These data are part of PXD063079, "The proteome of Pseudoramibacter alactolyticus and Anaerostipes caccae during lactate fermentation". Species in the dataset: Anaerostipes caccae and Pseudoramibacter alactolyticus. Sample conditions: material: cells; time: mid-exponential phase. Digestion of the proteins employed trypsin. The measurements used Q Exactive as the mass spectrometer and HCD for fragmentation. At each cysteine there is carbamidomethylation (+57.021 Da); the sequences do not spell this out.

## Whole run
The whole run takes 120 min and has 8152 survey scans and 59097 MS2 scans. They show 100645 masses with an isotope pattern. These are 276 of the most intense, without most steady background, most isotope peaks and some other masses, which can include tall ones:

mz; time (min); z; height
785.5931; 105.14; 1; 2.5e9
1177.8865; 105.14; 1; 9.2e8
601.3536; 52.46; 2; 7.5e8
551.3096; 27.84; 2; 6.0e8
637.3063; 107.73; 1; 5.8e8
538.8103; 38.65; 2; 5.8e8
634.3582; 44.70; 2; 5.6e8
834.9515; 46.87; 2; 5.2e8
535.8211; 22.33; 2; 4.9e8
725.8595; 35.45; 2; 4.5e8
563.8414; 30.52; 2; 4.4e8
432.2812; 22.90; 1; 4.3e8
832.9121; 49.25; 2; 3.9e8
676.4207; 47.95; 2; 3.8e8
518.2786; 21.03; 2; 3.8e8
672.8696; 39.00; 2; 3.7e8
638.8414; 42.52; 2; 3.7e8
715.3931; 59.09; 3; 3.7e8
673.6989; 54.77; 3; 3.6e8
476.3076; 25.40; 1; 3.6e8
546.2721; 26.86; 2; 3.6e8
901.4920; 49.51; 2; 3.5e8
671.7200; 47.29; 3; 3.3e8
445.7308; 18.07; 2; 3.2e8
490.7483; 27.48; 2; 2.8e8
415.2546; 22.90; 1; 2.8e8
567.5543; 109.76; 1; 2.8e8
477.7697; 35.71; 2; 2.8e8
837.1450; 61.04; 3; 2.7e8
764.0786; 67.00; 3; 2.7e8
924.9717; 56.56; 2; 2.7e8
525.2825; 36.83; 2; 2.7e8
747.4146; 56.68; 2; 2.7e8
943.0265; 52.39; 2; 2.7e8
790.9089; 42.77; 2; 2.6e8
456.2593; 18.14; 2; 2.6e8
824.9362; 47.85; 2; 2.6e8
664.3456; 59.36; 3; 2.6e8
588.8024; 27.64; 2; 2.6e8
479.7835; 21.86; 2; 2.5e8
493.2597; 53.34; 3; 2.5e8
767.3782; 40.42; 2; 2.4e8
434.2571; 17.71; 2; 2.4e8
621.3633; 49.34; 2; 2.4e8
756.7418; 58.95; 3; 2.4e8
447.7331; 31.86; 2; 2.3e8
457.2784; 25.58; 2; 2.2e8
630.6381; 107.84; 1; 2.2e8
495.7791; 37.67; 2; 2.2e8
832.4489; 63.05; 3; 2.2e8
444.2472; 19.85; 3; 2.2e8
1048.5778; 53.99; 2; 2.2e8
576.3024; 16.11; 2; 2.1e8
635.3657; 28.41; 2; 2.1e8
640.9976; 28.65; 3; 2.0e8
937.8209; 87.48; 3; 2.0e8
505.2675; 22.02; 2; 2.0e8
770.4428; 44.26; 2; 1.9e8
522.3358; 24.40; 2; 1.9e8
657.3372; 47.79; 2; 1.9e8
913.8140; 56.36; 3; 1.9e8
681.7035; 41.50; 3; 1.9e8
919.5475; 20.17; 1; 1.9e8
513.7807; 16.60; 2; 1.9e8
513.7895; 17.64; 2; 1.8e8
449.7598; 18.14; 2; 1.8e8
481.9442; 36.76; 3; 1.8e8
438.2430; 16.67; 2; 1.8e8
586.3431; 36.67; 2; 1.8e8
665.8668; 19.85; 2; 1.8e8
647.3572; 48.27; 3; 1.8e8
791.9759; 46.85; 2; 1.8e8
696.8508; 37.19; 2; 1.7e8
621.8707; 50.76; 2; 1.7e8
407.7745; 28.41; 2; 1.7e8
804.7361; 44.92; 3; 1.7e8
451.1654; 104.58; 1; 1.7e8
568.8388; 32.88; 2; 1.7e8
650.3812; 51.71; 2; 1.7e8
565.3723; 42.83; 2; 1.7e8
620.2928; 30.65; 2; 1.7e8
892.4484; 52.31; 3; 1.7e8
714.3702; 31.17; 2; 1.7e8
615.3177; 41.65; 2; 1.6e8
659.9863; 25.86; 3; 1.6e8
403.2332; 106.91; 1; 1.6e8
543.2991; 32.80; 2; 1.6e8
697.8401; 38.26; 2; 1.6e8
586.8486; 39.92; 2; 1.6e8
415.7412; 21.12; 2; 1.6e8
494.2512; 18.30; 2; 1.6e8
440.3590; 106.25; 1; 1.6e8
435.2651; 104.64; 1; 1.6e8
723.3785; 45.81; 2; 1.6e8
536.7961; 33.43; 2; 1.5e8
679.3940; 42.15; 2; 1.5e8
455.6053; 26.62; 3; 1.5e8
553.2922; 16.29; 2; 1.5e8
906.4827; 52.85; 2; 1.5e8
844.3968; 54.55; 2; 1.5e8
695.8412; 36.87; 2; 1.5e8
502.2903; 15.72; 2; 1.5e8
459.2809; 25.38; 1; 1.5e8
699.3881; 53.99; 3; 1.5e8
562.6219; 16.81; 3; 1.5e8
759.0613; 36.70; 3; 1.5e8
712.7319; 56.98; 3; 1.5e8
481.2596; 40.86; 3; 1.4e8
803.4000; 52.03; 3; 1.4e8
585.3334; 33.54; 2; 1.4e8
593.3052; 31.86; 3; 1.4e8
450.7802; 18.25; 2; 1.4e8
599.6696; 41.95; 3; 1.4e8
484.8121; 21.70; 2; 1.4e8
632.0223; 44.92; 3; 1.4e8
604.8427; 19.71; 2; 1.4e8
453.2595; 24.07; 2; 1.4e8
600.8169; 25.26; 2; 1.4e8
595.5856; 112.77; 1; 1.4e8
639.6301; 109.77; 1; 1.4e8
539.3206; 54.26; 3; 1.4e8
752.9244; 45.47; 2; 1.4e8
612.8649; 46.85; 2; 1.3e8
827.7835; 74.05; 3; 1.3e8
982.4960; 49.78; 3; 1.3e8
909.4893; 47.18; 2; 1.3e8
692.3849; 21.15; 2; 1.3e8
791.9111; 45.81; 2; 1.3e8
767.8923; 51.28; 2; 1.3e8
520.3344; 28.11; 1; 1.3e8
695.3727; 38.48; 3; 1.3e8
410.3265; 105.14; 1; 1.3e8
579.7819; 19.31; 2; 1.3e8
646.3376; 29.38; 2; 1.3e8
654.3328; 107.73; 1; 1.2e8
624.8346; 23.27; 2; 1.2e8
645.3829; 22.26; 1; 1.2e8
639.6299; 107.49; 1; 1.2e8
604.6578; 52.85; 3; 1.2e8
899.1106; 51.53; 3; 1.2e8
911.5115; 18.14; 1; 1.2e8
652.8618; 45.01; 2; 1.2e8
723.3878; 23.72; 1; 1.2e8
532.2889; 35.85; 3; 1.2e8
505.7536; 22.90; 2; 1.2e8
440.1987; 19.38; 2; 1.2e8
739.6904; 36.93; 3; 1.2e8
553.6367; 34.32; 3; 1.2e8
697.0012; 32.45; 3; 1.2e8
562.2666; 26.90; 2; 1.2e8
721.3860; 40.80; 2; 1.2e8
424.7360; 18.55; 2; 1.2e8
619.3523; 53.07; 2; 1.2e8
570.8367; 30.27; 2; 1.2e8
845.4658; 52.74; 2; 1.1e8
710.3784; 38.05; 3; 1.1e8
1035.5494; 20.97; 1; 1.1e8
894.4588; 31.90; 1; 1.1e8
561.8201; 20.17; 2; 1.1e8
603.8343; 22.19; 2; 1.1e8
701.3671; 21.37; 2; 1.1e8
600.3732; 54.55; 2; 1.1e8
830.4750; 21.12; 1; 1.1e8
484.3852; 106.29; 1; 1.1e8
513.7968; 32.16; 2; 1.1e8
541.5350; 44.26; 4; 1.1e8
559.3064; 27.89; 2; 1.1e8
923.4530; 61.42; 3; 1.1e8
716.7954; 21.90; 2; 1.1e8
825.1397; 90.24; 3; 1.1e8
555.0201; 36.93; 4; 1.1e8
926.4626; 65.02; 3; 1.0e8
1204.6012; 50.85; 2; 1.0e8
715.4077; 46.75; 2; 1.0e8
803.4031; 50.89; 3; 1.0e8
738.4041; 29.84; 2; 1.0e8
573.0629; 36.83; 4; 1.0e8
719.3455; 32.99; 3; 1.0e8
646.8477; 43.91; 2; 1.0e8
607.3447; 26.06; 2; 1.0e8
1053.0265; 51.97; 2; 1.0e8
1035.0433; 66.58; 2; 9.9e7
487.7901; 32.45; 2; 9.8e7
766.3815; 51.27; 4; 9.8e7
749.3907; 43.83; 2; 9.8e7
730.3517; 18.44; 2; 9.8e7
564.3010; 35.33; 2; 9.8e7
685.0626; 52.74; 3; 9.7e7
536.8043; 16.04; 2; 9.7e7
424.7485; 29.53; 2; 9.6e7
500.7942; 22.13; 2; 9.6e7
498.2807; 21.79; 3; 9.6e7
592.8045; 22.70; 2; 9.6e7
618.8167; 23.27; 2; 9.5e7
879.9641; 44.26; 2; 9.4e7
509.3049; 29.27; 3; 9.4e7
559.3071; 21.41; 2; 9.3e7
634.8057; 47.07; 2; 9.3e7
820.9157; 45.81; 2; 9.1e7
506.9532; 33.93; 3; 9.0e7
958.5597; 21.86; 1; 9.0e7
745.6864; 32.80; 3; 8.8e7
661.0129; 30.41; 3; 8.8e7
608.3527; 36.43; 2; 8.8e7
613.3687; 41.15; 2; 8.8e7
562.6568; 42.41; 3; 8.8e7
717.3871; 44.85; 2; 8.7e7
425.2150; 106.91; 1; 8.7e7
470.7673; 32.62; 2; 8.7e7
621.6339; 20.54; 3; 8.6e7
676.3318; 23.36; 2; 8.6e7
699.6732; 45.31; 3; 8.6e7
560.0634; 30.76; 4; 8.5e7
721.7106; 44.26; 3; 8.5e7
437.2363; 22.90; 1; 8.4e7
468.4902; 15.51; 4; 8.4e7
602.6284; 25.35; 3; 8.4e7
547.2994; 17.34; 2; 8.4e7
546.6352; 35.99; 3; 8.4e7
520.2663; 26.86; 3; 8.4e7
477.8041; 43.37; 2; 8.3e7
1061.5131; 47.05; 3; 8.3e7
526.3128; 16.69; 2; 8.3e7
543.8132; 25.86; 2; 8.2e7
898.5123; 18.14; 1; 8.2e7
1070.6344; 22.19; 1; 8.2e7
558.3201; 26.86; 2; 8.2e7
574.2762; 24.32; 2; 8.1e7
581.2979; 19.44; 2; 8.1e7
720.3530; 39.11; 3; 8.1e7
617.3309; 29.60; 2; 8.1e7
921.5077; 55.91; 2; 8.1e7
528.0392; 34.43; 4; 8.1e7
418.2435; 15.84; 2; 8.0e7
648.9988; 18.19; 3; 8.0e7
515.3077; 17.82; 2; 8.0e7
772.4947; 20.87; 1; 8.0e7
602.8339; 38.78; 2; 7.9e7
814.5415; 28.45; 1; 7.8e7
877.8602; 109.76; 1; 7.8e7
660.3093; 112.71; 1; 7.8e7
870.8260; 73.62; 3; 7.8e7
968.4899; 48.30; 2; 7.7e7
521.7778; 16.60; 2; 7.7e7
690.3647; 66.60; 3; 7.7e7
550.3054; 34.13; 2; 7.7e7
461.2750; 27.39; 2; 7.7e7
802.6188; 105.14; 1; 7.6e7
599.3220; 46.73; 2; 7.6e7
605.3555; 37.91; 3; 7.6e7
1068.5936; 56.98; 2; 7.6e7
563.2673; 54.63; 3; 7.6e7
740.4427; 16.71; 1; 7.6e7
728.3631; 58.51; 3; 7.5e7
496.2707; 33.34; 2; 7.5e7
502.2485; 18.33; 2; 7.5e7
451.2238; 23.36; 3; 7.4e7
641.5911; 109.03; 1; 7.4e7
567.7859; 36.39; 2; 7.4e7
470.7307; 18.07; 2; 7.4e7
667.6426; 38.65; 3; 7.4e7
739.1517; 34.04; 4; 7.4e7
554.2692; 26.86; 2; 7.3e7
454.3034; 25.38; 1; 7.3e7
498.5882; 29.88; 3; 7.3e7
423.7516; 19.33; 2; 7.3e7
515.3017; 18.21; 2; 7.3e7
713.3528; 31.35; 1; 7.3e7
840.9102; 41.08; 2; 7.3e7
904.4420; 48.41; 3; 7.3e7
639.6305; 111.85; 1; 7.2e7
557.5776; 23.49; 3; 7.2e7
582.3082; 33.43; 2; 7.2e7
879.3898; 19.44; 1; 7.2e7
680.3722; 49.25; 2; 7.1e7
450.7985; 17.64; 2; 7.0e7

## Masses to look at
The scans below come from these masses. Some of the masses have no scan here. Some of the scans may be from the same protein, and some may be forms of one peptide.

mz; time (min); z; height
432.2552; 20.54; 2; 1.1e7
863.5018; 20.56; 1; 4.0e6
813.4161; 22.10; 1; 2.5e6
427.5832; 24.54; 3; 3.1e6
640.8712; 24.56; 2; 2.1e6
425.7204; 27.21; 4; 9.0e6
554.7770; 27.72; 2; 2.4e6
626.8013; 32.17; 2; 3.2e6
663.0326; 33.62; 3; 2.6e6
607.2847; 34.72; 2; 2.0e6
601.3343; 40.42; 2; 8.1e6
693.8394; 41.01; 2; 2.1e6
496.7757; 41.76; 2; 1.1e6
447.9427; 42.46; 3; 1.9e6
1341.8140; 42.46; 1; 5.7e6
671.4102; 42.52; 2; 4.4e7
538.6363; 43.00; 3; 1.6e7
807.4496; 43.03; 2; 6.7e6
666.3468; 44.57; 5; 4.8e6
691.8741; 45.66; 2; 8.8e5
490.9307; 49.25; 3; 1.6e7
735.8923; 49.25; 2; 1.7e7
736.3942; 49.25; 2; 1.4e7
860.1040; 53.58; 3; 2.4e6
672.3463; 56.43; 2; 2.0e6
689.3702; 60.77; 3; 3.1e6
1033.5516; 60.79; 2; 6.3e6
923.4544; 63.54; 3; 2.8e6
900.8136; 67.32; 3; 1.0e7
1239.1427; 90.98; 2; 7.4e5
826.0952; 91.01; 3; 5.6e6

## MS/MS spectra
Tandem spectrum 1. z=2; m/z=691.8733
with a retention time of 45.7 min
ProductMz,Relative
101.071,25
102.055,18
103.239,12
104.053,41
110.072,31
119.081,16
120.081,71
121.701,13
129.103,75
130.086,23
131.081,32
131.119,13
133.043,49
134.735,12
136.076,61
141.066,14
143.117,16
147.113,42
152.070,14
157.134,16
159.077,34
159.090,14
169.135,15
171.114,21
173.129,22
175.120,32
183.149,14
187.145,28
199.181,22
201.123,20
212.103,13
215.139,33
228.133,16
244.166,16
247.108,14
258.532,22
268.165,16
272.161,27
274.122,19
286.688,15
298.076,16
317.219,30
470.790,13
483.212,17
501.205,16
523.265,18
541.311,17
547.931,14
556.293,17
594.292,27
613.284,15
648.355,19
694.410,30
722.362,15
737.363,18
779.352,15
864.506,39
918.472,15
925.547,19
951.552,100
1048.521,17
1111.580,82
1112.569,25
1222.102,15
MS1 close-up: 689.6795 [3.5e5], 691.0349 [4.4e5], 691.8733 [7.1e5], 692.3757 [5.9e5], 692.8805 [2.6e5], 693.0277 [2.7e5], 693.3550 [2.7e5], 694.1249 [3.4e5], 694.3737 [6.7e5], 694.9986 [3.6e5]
Peptide: SAICSGLTYLGIK (99%)
Peaks accounted for: 951.552 y9; 1111.580 y10; 129.103 y1-18; 136.076 immonium Y; 133.043 immonium C(cam); 147.113 y1; 159.077 b2; 131.081 a2; 694.410 y6; 317.219 y3; 272.161 b3; 130.086 y1-17; 648.355 y12^2; 556.293 y10^2; 1048.521 b10-18; 244.166 a3; 141.066 b2-18

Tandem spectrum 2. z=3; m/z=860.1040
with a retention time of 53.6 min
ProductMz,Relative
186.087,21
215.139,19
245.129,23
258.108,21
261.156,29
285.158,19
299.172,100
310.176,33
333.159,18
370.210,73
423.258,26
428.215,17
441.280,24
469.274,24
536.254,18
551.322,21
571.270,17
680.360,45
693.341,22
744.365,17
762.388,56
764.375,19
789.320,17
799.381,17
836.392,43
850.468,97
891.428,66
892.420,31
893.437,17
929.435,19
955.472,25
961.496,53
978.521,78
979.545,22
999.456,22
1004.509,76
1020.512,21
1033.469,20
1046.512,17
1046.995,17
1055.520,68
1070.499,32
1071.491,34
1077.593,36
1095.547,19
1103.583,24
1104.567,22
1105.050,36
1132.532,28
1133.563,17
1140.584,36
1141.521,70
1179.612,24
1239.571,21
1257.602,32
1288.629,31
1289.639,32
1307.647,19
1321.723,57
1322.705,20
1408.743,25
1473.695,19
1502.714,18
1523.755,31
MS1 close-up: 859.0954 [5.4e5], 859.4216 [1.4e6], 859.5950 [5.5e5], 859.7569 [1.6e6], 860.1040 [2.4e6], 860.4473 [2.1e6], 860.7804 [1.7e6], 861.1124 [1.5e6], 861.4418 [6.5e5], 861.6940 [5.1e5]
Peptide: GLQAVAEEEKDSPFVQGIEQIYK (90%)
Peaks accounted for: 299.172 b3; 850.468 y7; 978.521 y8; 370.210 b4; 1055.520 b10; 1321.723 y11; 762.388 y13^2; 961.496 y8-17; 680.360 y5; 1105.050 y19^2; 1140.584 y20^2; 1077.593 y9; 310.176 y2; 1257.602 b12; 1523.755 y13; 423.258 y3; 1408.743 y12; 955.472 y16^2; 469.274 b5; 441.280 a5; 245.129 internal PF; 186.087 internal QG; 1239.571 b12-18; 258.108 internal EQ; 551.322 y4; 285.158 internal VQG; 1046.512 y18-18^2; 1046.995 y18-17^2; 428.215 internal KDSP; 893.437 b17^2

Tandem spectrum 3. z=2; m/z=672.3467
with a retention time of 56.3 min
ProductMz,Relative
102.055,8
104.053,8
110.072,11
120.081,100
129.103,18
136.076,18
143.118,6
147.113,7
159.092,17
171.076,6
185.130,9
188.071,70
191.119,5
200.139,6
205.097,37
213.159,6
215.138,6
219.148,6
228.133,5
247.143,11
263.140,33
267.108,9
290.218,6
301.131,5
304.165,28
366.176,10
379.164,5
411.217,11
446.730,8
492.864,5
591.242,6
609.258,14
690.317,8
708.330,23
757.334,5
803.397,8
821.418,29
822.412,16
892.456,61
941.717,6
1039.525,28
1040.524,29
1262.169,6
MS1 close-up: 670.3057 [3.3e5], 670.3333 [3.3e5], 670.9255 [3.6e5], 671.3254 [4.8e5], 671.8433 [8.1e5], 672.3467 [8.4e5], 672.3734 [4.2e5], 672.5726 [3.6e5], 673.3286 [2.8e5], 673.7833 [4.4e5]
Peptide: EHVGGEVLAFVW as its M+1 isotope (99%)
Peaks accounted for: 120.081 immonium F; 892.456 b9; 205.097 y1; 1040.524 b10 isotope; 821.418 b8; 304.165 y2; 1039.525 b10; 708.330 b7; 159.092 immonium W; 609.258 b6; 411.217 b8^2; 110.072 immonium H; 247.143 internal FV; 366.176 b3; 185.130 internal LA; 267.108 b2; 102.055 a1; 690.317 b7-18; 446.730 b9^2; 803.397 b8-18; 213.159 internal VL; 591.242 b6-18; 219.148 internal FV-28

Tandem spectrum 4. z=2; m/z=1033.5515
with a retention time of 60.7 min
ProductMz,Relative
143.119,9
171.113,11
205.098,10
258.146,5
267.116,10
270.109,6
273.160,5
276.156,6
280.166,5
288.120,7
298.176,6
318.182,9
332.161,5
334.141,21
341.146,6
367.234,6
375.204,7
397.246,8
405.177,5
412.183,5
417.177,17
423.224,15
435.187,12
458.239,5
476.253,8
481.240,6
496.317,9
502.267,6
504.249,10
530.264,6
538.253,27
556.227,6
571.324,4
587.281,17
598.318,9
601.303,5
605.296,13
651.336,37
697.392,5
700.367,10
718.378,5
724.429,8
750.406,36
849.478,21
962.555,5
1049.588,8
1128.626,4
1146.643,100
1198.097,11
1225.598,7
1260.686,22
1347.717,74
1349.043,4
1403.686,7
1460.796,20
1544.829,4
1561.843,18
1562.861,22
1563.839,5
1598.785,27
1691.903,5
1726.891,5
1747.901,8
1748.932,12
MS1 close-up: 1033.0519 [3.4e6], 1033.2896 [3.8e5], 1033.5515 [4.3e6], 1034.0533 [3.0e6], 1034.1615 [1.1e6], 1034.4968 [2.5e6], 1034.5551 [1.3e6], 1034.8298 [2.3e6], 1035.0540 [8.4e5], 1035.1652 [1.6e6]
Peptide: AVFGETISNPSLVVLDFEK as its M+1 isotope (99%)
Peaks accounted for: 1146.643 y10; 1347.717 y12; 651.336 y5; 750.406 y6; 538.253 y4; 1260.686 y11; 849.478 y7; 334.141 internal FGE; 1460.796 y13; 1561.843 y14; 587.281 b6-18; 423.224 y3; 605.296 b6; 435.187 internal FGET; 171.113 b2; 504.249 b5; 205.098 internal FG; 700.367 b7-18; 143.119 a2; 318.182 b3; 496.317 internal PSLVV; 476.253 a5; 397.246 internal PSLV; 1747.901 y16; 1049.588 y9; 288.120 internal GET; 375.204 b4; 276.156 y2; 270.109 internal GET-18; 298.176 internal PSL; 280.166 internal PSL-18; 258.146 y2-18; 962.555 y8; 718.378 b7; 1544.829 y14-17; 1128.626 y10-18

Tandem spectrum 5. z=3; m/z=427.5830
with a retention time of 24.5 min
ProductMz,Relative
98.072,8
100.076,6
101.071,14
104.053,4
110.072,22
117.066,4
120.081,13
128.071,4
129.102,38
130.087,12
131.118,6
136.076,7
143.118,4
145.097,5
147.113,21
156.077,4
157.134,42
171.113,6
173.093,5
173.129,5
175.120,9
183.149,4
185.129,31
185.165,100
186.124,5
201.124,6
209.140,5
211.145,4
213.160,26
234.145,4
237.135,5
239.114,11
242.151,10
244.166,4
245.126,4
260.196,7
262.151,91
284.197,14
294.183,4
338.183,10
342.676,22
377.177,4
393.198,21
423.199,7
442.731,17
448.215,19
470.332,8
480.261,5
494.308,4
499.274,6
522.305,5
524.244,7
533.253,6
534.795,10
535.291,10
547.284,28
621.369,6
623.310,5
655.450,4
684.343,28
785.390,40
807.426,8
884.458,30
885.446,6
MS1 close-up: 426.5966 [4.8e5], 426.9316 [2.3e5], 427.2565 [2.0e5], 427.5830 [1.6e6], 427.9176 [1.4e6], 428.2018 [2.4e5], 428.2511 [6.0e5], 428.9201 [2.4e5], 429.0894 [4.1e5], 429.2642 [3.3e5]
Peptide: LVAIVTHVADSR (99%)
Peaks accounted for: 185.165 a2; 262.151 y2; 157.134 internal AI-28; 785.390 y7; 185.129 internal AI; 884.458 y8; 684.343 y6; 547.284 y5; 213.160 b2; 342.676 y6^2; 110.072 immonium H; 393.198 y7^2; 448.215 y4; 442.731 y8^2; 284.197 b3; 239.114 internal TH; 338.183 internal VTH; 534.795 y10^2; 175.120 y1; 423.199 internal HVAD; 171.113 internal VA; 201.124 internal VT; 499.274 y9^2; 209.140 internal HV-28; 237.135 internal HV; 173.129 internal VT-28; 377.177 y3; 143.118 internal VA-28; 245.126 y2-17

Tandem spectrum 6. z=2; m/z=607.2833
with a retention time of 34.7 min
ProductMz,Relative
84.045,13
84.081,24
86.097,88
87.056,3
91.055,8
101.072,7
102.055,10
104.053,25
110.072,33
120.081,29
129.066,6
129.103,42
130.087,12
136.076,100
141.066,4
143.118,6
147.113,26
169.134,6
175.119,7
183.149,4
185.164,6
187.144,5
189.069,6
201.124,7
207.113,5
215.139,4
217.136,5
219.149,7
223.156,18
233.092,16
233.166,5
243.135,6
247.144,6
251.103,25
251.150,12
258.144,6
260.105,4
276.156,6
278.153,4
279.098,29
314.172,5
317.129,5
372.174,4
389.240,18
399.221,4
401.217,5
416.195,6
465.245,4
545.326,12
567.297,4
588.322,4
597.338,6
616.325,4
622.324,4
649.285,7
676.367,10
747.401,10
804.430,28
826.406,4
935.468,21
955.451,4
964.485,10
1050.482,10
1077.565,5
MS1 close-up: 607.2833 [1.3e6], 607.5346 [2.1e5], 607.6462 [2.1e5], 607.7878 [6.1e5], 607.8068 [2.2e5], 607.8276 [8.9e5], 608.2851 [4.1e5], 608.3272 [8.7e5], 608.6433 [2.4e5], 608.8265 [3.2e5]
Peptide: YDMGAMGVLEK (99%)
Peaks accounted for: 136.076 immonium Y; 86.097 immonium L/I; 129.103 y1-18; 279.098 b2; 804.430 y8; 147.113 y1; 104.053 immonium M; 251.103 a2; 84.081 immonium K-17; 935.468 y9; 389.240 y3; 84.045 immonium E-18; 545.326 y5; 130.087 y1-17; 676.367 y6; 747.401 y7; 102.055 immonium E; 101.072 internal GA-28; 243.135 internal LE; 276.156 y2; 129.066 internal GA; 258.144 y2-18; 189.069 internal MG; 317.129 internal GAMG; 399.221 internal GVLE; 260.105 internal MGA; 215.139 internal LE-28

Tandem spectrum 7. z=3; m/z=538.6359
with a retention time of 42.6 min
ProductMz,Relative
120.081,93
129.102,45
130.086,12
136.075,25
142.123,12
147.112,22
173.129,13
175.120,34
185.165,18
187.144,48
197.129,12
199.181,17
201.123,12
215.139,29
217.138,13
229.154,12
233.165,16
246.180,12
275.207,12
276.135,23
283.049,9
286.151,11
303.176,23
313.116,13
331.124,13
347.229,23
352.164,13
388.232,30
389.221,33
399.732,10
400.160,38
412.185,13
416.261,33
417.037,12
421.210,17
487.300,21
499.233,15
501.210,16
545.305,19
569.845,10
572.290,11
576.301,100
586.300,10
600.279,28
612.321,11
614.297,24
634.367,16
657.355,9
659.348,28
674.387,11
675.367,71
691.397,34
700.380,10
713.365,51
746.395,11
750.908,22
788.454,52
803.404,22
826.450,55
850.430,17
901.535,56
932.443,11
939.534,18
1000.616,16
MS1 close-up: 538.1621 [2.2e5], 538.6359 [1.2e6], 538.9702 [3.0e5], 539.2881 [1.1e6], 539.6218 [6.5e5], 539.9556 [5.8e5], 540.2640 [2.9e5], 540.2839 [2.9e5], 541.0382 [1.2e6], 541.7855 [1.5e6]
Peptide: ITFDHVLLVGGDTVK (99%)
Peaks accounted for: 576.301 y6; 120.081 immonium F; 675.367 y7; 901.535 y9; 826.450 b7; 788.454 y8; 713.365 b6; 187.144 a2; 129.102 y1-18; 400.160 internal FDH; 215.139 b2; 614.297 b5; 347.229 y3; 750.908 y14^2; 147.112 y1; 939.534 b8; 1000.616 y10; 501.210 internal TFDH; 499.233 internal FDHV; 352.164 internal DHV; 331.124 internal GGDT; 173.129 internal TV-28; 229.154 y2-17; 197.129 b2-18; 130.086 y1-17; 246.180 y2; 201.123 internal TV; 700.380 y13^2; 586.300 a5; 657.355 y7-18

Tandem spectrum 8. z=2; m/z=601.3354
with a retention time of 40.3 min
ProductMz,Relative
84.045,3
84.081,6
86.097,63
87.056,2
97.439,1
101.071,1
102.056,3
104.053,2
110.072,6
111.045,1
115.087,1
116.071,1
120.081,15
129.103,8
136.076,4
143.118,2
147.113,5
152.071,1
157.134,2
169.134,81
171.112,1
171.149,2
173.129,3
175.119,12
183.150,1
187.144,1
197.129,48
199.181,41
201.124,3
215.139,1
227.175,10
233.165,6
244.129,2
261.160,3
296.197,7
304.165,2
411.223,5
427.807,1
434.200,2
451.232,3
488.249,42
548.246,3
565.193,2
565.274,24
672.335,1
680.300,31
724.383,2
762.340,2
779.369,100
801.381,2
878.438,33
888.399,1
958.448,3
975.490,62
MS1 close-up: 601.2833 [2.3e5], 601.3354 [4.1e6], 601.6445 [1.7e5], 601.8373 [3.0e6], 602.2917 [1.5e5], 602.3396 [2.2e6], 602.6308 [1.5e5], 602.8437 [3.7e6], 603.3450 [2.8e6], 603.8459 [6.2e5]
Peptide: LLPVVDNFER (99%)
Peaks accounted for: 779.369 y6; 169.134 internal PV-28; 86.097 immonium L/I; 975.490 y8; 197.129 internal PV; 488.249 y8^2; 199.181 a2; 878.438 y7; 680.300 y5; 565.274 y4; 120.081 immonium F; 175.119 y1; 227.175 b2; 296.197 internal PVV; 411.223 internal PVVD; 84.045 immonium E-18; 451.232 y3; 548.246 y4-17; 102.056 immonium E; 304.165 y2; 87.056 immonium N; 762.340 y6-17; 434.200 y3-17; 672.335 internal PVVDNF

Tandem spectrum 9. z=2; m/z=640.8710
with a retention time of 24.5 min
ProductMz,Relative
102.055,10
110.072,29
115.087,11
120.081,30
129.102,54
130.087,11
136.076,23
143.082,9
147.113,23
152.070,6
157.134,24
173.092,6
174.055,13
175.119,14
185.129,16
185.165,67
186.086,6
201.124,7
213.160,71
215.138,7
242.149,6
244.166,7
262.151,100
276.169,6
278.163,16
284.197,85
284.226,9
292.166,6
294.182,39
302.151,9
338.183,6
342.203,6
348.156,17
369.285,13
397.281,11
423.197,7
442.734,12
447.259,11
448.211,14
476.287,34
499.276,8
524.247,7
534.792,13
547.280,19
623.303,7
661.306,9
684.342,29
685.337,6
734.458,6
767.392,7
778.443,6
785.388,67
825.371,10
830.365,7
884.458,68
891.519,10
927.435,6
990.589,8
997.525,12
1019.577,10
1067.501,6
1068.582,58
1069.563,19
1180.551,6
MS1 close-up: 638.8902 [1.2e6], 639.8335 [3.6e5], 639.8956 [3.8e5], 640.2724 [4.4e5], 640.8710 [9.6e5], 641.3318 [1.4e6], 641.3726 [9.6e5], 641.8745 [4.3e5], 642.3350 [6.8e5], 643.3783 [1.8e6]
Same neutral mass as scan 5, in a different charge state and at about the same time. Recurring here: scan 5's y4, y5, y6, y7, y8, y8^2, y9^2 and y10^2.
Peptide: LVAIVTHVADSR (99%)
Peaks accounted for: 262.151 y2; 284.197 b3; 213.160 b2; 884.458 y8; 785.388 y7; 185.165 a2; 1068.582 y10; 684.342 y6; 110.072 immonium H; 157.134 internal AI-28; 547.280 y5; 185.129 internal AI; 448.211 y4; 175.119 y1; 369.285 a4; 534.792 y10^2; 442.734 y8^2; 397.281 b4; 1019.577 b10; 499.276 y9^2; 201.124 internal VT; 423.197 internal HVAD; 338.183 internal VTH; 734.458 b7

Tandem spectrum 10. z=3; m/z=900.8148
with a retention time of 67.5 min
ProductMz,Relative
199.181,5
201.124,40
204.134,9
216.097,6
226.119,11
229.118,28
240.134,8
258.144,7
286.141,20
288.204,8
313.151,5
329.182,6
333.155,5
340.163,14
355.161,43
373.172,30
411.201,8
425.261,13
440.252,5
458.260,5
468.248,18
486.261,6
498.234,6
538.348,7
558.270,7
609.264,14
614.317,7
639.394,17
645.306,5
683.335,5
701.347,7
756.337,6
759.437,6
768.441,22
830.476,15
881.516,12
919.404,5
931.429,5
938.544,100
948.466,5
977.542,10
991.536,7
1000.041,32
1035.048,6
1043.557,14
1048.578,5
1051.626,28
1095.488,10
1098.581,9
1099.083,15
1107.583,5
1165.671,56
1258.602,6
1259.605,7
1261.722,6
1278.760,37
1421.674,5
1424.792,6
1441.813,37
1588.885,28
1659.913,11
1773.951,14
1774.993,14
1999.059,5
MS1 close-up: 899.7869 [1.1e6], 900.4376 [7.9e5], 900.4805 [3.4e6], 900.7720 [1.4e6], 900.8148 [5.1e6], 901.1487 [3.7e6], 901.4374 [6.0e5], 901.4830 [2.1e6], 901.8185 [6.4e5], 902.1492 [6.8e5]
Peptide: DLGSIQSPQNAFYLNIGLETLHLR as its M+1 isotope (99%)
Peaks accounted for: 938.544 y8; 1165.671 y10; 355.161 b4-18; 201.124 a2; 1278.760 y11; 1441.813 y12; 1000.041 y17^2; 373.172 b4; 229.118 b2; 1051.626 y9; 1588.885 y13; 768.441 y6; 286.141 b3; 468.248 b5-18; 639.394 y5; 830.476 y14^2; 1099.083 y19-17^2; 1043.557 y18^2; 340.163 internal PQN; 1773.951 y15; 425.261 y3; 881.516 y7; 1659.913 y14; 226.119 internal PQ; 1098.581 y19-18^2; 411.201 internal PQNA; 288.204 y2; 701.347 b7; 1259.605 b12 isotope; 538.348 y4; 258.144 a3; 558.270 internal PQNAF; 991.536 y17-17^2; 614.317 b6; 1035.048 y18-17^2; 486.261 b5; 329.182 internal SIQ; 1424.792 y12-17; 1258.602 b12; 216.097 internal QS; 1261.722 y11-17; 1421.674 b13; 458.260 a5; 333.155 internal NAF; 683.335 b7-18; 1999.059 y17; 313.151 internal QSP; 1107.583 y19^2

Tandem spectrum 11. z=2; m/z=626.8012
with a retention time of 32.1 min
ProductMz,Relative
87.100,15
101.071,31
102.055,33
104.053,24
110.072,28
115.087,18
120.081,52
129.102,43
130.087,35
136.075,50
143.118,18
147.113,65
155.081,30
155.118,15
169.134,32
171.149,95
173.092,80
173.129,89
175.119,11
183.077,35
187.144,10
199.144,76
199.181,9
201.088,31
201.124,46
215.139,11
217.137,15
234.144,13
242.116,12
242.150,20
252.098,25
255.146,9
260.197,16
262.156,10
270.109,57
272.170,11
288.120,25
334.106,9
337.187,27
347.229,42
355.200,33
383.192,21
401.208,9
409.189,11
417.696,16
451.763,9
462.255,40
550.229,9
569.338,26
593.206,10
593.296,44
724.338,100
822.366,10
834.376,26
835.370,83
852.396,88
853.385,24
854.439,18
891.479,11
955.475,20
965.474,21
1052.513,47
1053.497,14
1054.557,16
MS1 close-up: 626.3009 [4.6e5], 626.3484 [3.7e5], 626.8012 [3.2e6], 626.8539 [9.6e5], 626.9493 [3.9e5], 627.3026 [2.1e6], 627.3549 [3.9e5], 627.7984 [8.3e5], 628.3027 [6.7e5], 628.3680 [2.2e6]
Peptide: EASIQMMDSLK (99%)
Peaks accounted for: 724.338 y6; 173.129 internal SI-28; 852.396 y7; 835.370 y7-17; 173.092 a2; 147.113 y1; 270.109 b3-18; 1052.513 y9; 201.124 internal SI; 593.296 y5; 129.102 y1-18; 347.229 y3; 462.255 y4; 130.087 y1-17; 183.077 b2-18; 102.055 a1; 101.071 immonium Q; 201.088 b2; 288.120 b3; 104.053 immonium M; 383.192 b4-18; 965.474 y8; 242.150 internal IQ; 417.696 y7-18^2; 260.197 y2; 334.106 internal MDS; 401.208 b4

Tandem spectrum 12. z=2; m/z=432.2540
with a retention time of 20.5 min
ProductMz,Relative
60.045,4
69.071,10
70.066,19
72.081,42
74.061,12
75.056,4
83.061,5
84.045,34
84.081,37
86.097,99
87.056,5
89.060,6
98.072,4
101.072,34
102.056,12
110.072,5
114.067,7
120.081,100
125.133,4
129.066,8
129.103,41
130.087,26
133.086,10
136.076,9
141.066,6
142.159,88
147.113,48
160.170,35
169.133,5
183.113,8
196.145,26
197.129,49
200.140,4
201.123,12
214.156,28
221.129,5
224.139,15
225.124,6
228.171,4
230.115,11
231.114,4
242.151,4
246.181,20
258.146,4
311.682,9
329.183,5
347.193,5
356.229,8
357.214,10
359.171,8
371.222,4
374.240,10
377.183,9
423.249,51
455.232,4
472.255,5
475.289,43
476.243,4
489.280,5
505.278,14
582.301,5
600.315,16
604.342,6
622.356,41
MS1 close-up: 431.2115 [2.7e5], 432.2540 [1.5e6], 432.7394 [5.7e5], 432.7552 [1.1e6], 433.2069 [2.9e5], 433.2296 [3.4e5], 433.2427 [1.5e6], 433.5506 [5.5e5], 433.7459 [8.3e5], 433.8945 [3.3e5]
Peptide: QLFTQVK (99%)
Peaks accounted for: 120.081 immonium F; 86.097 immonium L/I; 423.249 parent-18^2; 147.113 y1; 475.289 y4; 72.081 immonium V; 622.356 y5; 129.103 y1-18; 84.081 immonium K-17; 101.072 a1; 84.045 immonium Q-17; 214.156 a2; 130.087 y1-17; 246.181 y2; 600.315 b5-18; 224.139 b2-18; 74.061 immonium T; 230.115 internal TQ; 357.214 y3-17; 374.240 y3; 377.183 internal FTQ; 311.682 y5^2; 359.171 internal FTQ-18; 356.229 y3-18; 604.342 y5-18; 225.124 b2-17; 329.183 internal TQV; 472.255 b4-18; 242.151 b2; 228.171 y2-18

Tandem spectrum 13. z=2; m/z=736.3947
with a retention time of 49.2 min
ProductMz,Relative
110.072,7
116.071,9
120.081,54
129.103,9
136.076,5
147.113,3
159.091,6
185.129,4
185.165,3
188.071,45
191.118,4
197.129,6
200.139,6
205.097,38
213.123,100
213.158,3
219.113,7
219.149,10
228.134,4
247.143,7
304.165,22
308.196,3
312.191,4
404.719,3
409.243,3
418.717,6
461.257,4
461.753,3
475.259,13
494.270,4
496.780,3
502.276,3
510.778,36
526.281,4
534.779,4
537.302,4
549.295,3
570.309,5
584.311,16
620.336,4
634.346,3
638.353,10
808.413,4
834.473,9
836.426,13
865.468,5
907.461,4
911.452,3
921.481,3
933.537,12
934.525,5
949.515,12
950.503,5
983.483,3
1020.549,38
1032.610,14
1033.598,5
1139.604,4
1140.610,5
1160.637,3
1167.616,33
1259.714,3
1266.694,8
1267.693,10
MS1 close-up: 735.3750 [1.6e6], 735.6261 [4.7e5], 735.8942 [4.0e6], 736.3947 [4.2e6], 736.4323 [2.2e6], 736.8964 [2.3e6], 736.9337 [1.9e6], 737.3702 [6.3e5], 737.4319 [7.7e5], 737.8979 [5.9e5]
Peptide: KEHVGGEVLAFVW as its M+1 isotope (99%)
Peaks accounted for: 120.081 immonium F; 1020.549 b10; 205.097 y1; 510.778 b10^2; 1167.616 b11; 304.165 y2; 584.311 b11^2; 836.426 b8; 475.259 b9^2; 949.515 b9; 1267.693 b12 isotope; 219.149 internal FV-28; 1266.694 b12; 219.113 internal AF; 110.072 immonium H; 247.143 internal FV; 159.091 immonium W; 418.717 b8^2; 191.118 internal AF-28; 494.270 b4; 185.129 internal LA; 185.165 internal VL-28; 213.158 internal VL

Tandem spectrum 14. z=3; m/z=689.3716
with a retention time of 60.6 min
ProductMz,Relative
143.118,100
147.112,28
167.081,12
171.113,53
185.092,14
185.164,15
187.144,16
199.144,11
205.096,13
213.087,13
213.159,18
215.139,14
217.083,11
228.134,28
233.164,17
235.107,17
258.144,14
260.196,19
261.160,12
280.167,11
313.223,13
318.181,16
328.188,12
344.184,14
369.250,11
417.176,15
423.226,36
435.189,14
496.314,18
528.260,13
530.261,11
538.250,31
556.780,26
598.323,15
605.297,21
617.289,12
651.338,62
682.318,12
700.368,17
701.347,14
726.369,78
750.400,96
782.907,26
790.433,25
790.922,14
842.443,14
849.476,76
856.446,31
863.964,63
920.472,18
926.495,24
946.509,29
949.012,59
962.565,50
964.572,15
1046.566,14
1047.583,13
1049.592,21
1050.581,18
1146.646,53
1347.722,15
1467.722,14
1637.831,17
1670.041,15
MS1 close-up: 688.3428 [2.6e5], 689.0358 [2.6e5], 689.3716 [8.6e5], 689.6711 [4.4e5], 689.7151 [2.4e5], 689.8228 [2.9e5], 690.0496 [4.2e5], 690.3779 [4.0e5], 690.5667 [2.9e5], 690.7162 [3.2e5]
Peptide: AVFGETISNPSLVVLDFEK as its M+1 isotope (99%)
Peaks accounted for: 143.118 a2; 750.400 y6; 849.476 y7; 651.338 y5; 1146.646 y10; 171.113 b2; 962.565 y8; 423.226 y3; 538.250 y4; 147.112 y1; 1049.592 y9; 605.297 b6; 496.314 internal PSLVV; 213.159 internal LV; 700.368 b7-18; 318.181 b3; 187.144 internal TI-28; 185.164 internal LV-28; 1347.722 y12; 344.184 internal ETI; 258.144 y2-18; 185.092 internal PS; 435.189 internal FGET; 215.139 internal TI; 205.096 internal FG; 328.188 internal VLD; 167.081 internal PS-18; 199.144 internal VV

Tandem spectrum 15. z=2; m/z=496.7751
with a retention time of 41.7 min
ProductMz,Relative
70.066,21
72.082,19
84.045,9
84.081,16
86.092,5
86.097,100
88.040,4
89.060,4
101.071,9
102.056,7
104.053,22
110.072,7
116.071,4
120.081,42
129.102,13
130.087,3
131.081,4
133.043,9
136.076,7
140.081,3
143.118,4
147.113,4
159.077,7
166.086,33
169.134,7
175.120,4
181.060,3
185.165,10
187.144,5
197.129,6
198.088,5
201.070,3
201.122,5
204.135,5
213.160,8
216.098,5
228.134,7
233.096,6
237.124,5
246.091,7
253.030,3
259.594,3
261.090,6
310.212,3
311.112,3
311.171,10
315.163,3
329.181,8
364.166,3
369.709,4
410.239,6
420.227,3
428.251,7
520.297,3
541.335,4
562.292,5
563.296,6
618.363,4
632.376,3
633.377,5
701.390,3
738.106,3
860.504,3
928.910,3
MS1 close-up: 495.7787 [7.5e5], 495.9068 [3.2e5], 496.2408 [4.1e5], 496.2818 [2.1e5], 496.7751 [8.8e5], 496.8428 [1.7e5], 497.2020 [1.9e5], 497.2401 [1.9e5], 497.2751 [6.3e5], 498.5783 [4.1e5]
Peptide: none found

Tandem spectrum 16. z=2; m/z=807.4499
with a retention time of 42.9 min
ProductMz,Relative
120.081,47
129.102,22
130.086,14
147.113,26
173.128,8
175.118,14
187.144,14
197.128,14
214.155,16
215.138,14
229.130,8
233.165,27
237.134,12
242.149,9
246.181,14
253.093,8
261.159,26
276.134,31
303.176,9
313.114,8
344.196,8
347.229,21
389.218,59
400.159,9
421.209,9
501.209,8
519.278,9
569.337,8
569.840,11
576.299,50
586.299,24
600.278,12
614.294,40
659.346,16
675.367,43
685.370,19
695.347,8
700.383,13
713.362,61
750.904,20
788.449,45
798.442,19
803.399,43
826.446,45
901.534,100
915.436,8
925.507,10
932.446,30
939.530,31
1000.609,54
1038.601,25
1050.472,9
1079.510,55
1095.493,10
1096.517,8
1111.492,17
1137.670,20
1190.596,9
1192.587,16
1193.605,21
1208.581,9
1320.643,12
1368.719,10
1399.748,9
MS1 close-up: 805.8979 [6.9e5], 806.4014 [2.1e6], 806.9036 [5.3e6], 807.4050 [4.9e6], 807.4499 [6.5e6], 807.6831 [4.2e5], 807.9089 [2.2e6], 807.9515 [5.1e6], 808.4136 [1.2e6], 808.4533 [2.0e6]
The same neutral mass as scan 7, at another charge and at about the same time. The peaks in common include that scan's y3, y6, y7, y8, y9, y10, y13^2 and y14^2.
Peptide: ITFDHVLLVGGDTVK (99%)
Peaks accounted for: 901.534 y9; 713.362 b6; 1000.609 y10; 576.299 y6; 120.081 immonium F; 788.449 y8; 826.446 b7; 675.367 y7; 614.294 b5; 939.530 b8; 147.113 y1; 1038.601 b9; 586.299 a5; 129.102 y1-18; 347.229 y3; 1137.670 y11; 750.904 y14^2; 685.370 a6; 798.442 parent-18^2; 215.138 b2; 246.181 y2; 187.144 a2; 130.086 y1-17; 197.128 b2-18; 700.383 y13^2; 237.134 internal HV; 569.840 y11^2 isotope; 1368.719 b13; 1399.748 y13; 519.278 y5; 400.159 internal FDH; 344.196 b3-18; 253.093 internal DH; 569.337 y11^2; 695.347 b6-18; 501.209 internal TFDH

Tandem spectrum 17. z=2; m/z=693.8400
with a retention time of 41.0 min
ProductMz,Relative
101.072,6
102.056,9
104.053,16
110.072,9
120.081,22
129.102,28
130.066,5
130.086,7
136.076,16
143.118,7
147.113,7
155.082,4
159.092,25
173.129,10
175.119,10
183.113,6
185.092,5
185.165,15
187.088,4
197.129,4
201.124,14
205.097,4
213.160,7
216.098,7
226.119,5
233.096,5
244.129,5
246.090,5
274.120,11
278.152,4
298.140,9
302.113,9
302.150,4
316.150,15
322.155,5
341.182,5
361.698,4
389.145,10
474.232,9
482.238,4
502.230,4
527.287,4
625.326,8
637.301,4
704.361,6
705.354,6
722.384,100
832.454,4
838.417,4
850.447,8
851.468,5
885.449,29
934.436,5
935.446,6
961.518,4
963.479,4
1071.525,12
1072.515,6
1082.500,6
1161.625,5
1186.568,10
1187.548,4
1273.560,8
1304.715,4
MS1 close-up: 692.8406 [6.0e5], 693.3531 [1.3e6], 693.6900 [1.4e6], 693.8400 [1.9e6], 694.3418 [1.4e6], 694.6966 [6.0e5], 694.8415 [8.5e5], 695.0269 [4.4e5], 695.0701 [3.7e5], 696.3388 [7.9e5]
Peptide: LSDWYPSLSYR (99%)
Peaks accounted for: 722.384 y6; 885.449 y7; 159.092 immonium W; 136.076 immonium Y; 316.150 b3; 201.124 b2; 1071.525 y8; 274.120 internal DW-28; 1186.568 y9; 389.145 internal SDW; 175.119 y1; 173.129 a2; 474.232 a4; 302.113 internal DW; 298.140 b3-18; 625.326 y5; 705.354 y6-17; 183.113 b2-18; 185.092 internal PS; 502.230 b4; 637.301 y10^2; 361.698 y6^2

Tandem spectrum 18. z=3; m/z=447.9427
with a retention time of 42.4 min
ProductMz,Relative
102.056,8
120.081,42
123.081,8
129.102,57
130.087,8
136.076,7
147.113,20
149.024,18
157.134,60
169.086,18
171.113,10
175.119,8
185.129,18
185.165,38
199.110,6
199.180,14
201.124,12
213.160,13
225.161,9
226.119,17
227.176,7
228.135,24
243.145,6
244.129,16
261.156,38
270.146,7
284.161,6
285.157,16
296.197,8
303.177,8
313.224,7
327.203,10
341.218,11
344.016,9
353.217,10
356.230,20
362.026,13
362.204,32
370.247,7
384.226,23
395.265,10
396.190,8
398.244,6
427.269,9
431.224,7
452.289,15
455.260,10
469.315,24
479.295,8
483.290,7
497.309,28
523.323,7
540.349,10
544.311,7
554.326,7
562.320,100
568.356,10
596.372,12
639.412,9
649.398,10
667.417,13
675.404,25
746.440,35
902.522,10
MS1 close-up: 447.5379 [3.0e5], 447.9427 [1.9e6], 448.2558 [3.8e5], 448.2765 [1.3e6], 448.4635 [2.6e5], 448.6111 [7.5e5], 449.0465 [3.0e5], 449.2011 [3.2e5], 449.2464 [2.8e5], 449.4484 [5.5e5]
Peptide: VLGGLGVAIISTNK (99%)
Peaks accounted for: 562.320 y5; 157.134 internal AI-28; 129.102 y1-18; 185.165 a2; 261.156 y2; 746.440 y7; 362.204 y3; 497.309 b6; 675.404 y6; 469.315 a6; 228.135 internal LGG; 147.113 y1; 185.129 internal AI; 285.157 internal GGLG; 244.129 y2-17; 199.180 internal II-28; 213.160 b2; 667.417 b8; 596.372 b7; 201.124 internal IS; 341.218 internal LGGL; 649.398 b8-18; 171.113 internal LG; 327.203 b4; 479.295 b6-18; 130.087 y1-17; 431.224 y4-18; 227.176 internal II; 544.311 y5-18; 243.145 y2-18

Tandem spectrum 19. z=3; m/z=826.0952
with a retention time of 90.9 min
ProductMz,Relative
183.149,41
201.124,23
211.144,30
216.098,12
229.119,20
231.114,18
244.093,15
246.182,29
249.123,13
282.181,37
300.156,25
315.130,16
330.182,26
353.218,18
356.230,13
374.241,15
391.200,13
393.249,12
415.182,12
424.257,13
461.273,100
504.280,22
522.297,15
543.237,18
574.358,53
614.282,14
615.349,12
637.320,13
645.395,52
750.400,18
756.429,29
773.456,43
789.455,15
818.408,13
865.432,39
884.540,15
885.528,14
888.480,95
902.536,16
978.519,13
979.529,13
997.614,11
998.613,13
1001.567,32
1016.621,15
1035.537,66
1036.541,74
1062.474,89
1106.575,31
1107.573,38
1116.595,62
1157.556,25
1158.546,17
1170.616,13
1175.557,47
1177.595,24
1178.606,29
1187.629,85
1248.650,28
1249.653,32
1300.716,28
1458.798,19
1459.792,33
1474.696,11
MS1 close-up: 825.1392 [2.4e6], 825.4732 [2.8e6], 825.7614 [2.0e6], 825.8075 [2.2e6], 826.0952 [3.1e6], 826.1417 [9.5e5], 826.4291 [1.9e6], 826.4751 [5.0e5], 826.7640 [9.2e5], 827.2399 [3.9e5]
Peptide: FSVGIENAEDIIADLDQALSQVK as its M+1 isotope (99%)
Peaks accounted for: 461.273 y4; 888.480 y8; 1062.474 b10; 1187.629 y11; 1116.595 y10; 574.358 y5; 645.395 y6; 1175.557 b11; 773.456 y7; 1001.567 y9; 756.429 y7-17; 246.182 y2; 1300.716 y12; 300.156 internal GIE; 1157.556 b11-18; 201.124 internal LS; 504.280 b5; 229.119 internal DI; 1158.546 b11-17; 315.130 internal ENA; 244.093 internal EN; 374.241 y3; 356.230 y3-18; 818.408 b8; 391.200 b4; 216.098 internal SQ; 415.182 internal ADLD

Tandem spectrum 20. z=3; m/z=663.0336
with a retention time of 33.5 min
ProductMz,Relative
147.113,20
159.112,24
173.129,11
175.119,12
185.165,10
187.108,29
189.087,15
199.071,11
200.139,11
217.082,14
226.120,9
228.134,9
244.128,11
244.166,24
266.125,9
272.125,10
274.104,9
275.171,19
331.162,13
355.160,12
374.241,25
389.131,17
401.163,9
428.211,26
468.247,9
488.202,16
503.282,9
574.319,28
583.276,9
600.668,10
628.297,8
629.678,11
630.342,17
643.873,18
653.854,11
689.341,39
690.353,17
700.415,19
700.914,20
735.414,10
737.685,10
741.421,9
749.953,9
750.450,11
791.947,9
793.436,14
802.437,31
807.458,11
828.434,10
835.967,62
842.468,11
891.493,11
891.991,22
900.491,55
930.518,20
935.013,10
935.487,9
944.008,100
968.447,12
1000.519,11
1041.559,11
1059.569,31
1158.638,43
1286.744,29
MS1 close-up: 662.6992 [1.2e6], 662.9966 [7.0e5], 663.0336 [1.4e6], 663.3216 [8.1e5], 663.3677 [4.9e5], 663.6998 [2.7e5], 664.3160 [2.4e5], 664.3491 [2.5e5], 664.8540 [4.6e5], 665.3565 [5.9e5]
Peptide: VSEGDVIKVEKLDAEVGAK as its M+1 isotope (99%)
Peaks accounted for: 944.008 y18^2; 835.967 y16^2; 900.491 y17^2; 1158.638 y11; 689.341 y7; 1059.569 y10; 802.437 y8; 1286.744 y12; 187.108 b2; 574.319 y6; 374.241 y4; 159.112 a2; 891.991 y17-17^2; 147.113 y1; 930.518 y9; 700.914 y13^2 isotope; 275.171 y3; 700.415 y13^2; 643.873 y12^2; 389.131 internal SEGD; 488.202 b5; 189.087 internal SE-28; 217.082 internal SE; 355.160 b4-18; 629.678 y18^3; 891.493 y17-18^2; 807.458 y15^2; 200.139 y2-18; 750.450 y14^2 isotope; 199.071 internal SE-18; 1041.559 y10-18; 828.434 b8; 935.013 y18-18^2; 272.125 internal GDV; 749.953 y14^2; 274.104 internal SEG; 228.134 internal VGA; 503.282 y5; 935.487 y18-17^2; 741.421 y14-17^2

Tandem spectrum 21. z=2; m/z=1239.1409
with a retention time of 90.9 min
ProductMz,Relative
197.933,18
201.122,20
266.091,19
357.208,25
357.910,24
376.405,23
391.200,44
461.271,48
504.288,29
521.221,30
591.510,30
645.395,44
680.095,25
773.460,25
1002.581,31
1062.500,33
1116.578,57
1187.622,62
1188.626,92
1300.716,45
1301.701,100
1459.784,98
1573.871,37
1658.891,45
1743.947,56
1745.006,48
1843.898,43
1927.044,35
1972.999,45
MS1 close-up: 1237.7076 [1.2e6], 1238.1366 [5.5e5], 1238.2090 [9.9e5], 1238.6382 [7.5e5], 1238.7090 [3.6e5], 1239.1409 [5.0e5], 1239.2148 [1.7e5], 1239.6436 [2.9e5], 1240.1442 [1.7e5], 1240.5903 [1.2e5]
Peptide: FSVGIENAEDIIADLDQALSQVK as its M+2 isotope (85%) / FSVGIEN[+0.9840]AEDIIADLDQALSQVK as its M+1 isotope (5%)
The 1 Da shift has two readings: isotope or deamidation.
Fragments explained for the first candidate: 1188.626 y11 isotope; 1187.622 y11; 1116.578 y10; 461.271 y4; 1300.716 y12; 645.395 y6; 391.200 b4; 504.288 b5; 773.460 y7; 357.208 y3-17

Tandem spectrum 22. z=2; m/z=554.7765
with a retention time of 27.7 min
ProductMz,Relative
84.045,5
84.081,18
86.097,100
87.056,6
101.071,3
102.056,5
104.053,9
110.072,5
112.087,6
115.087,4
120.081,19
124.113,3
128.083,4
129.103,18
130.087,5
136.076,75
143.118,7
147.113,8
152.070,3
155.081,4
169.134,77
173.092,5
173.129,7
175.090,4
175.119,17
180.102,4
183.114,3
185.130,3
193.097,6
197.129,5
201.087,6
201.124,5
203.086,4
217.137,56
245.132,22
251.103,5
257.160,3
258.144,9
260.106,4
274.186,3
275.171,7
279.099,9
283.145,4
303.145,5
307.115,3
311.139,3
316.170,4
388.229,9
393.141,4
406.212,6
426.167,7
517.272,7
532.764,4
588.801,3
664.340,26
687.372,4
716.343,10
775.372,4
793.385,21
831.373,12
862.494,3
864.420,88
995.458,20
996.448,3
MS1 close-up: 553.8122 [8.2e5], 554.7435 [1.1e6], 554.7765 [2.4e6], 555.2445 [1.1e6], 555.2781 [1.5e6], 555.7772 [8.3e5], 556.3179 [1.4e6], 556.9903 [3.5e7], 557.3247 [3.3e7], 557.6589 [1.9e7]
Peptide: LMAEFENVR (99%)
Peaks accounted for: 86.097 immonium L/I; 864.420 y7; 217.137 a2; 664.340 y5; 245.132 b2; 793.385 y6; 995.458 y8; 120.081 immonium F; 175.119 y1; 104.053 immonium M; 388.229 y3; 517.272 y4; 87.056 immonium N; 112.087 immonium R-17; 201.087 internal AE; 173.092 internal AE-28; 84.045 immonium E-18; 102.056 immonium E; 175.090 internal MA-28; 203.086 internal MA; 316.170 b3; 775.372 y6-18; 274.186 y2; 257.160 y2-17
Further peaks fit a co-eluting peptide: GGYDYFMQK, 2+, precursor 554.74. Ions: 147.113 y1; 275.171 y2; 393.141 b4; 406.212 y3; 716.343 y5; 831.373 y6

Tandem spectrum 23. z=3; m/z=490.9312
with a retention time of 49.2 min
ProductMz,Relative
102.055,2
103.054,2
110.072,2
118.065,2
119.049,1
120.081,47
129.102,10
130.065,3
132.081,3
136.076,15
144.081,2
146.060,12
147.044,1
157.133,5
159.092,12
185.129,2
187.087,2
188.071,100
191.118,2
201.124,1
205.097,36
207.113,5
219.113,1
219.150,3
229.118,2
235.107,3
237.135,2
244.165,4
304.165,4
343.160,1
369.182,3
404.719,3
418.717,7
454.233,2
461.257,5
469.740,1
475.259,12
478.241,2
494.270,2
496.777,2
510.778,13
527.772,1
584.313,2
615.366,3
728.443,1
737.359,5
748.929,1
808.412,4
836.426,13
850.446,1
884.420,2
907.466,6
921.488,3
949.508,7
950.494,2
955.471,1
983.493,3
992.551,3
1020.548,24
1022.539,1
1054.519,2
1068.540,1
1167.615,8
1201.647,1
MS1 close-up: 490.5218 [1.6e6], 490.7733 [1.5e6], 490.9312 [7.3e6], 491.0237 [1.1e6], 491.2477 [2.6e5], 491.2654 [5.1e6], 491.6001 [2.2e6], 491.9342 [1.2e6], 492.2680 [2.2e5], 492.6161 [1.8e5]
Peptide: KEHVGGEVLAFVW (99%)
Peaks accounted for: 120.081 immonium F; 205.097 y1; 1020.548 b10; 836.426 b8; 510.778 b10^2; 159.092 immonium W; 475.259 b9^2; 1167.615 b11; 418.717 b8^2; 949.508 b9; 737.359 b7; 157.133 internal LA-28; 304.165 y2; 992.551 a10; 369.182 b7^2; 584.313 b11^2; 191.118 internal AF-28; 185.129 internal LA; 494.270 b4; 229.118 internal EV; 110.072 immonium H; 102.055 immonium E; 237.135 internal HV; 187.087 y1-18; 201.124 internal EV-28; 219.113 internal AF; 343.160 internal VGGE

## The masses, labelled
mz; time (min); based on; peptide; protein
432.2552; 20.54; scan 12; QLFTQVK; rplU
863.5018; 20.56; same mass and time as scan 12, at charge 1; QLFTQVK; rplU
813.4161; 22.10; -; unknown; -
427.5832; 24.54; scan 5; LVAIVTHVADSR; O-acetylhomoserine aminocarboxypropyltransferase/cysteine synthase (B0M9R8)
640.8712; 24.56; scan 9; LVAIVTHVADSR; O-acetylhomoserine aminocarboxypropyltransferase/cysteine synthase (B0M9R8)
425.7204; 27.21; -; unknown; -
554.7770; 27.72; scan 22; LMAEFENVR; grpE
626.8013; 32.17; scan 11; EASIQMMDSLK; O-acetylhomoserine aminocarboxypropyltransferase/cysteine synthase (B0M9R8)
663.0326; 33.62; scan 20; VSEGDVIKVEKLDAEVGAK as its M+1 isotope; rplU
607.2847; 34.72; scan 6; YDMGAMGVLEK; grpE
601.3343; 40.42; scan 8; LLPVVDNFER; grpE
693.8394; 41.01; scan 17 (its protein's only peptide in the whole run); LSDWYPSLSYR; N-acetylmuramoyl-L-alanine amidase (B0MCD7) (rests on one peptide)
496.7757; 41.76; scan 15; unknown; -
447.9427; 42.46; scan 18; VLGGLGVAIISTNK; rpsH
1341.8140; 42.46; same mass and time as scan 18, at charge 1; VLGGLGVAIISTNK; rpsH
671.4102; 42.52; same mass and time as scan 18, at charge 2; VLGGLGVAIISTNK; rpsH
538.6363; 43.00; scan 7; ITFDHVLLVGGDTVK; rplU
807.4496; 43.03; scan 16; ITFDHVLLVGGDTVK; rplU
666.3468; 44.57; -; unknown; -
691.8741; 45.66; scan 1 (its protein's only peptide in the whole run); SAICSGLTYLGIK; ackA (rests on one peptide)
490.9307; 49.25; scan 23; KEHVGGEVLAFVW; rpsH
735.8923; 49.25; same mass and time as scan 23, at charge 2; KEHVGGEVLAFVW; rpsH
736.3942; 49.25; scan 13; KEHVGGEVLAFVW as its M+1 isotope; rpsH
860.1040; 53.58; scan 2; GLQAVAEEEKDSPFVQGIEQIYK; grpE
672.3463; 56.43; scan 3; EHVGGEVLAFVW as its M+1 isotope; rpsH
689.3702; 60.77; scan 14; AVFGETISNPSLVVLDFEK as its M+1 isotope; O-acetylhomoserine aminocarboxypropyltransferase/cysteine synthase (B0M9R8)
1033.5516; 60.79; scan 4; AVFGETISNPSLVVLDFEK as its M+1 isotope; O-acetylhomoserine aminocarboxypropyltransferase/cysteine synthase (B0M9R8)
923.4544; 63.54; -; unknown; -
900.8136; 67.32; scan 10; DLGSIQSPQNAFYLNIGLETLHLR as its M+1 isotope; O-acetylhomoserine aminocarboxypropyltransferase/cysteine synthase (B0M9R8)
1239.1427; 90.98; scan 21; FSVGIENAEDIIADLDQALSQVK as its M+2 isotope; O-acetylhomoserine aminocarboxypropyltransferase/cysteine synthase (B0M9R8)
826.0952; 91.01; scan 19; FSVGIENAEDIIADLDQALSQVK as its M+1 isotope; O-acetylhomoserine aminocarboxypropyltransferase/cysteine synthase (B0M9R8)

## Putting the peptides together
- Scans 2, 6, 8 and 22: 4 peptides of Protein GrpE (grpE, B0ME08, Anaerostipes caccae). These scans cover residues 63-71 and 82-125 of its 191 residues.
- Scans 3, 13, 18 and 23: 3 peptides of Small ribosomal subunit protein uS8 (rpsH, B0MGV1, Anaerostipes caccae). These scans cover residues 98-111 and 121-133 of its 133 residues.
- Scans 4, 5, 9, 10, 11, 14, 19 and 21: 5 peptides of O-acetylhomoserine aminocarboxypropyltransferase/cysteine synthase (ANACAC_00291, B0M9R8, Anaerostipes caccae). These scans cover residues 149-167, 270-293, 352-374 and 405-427 of its 427 residues.
- Scans 7, 12, 16 and 20: 3 peptides of Large ribosomal subunit protein bL21 (rplU, B0MCC4, Anaerostipes caccae). These scans cover residues 14-47 and 90-96 of its 102 residues.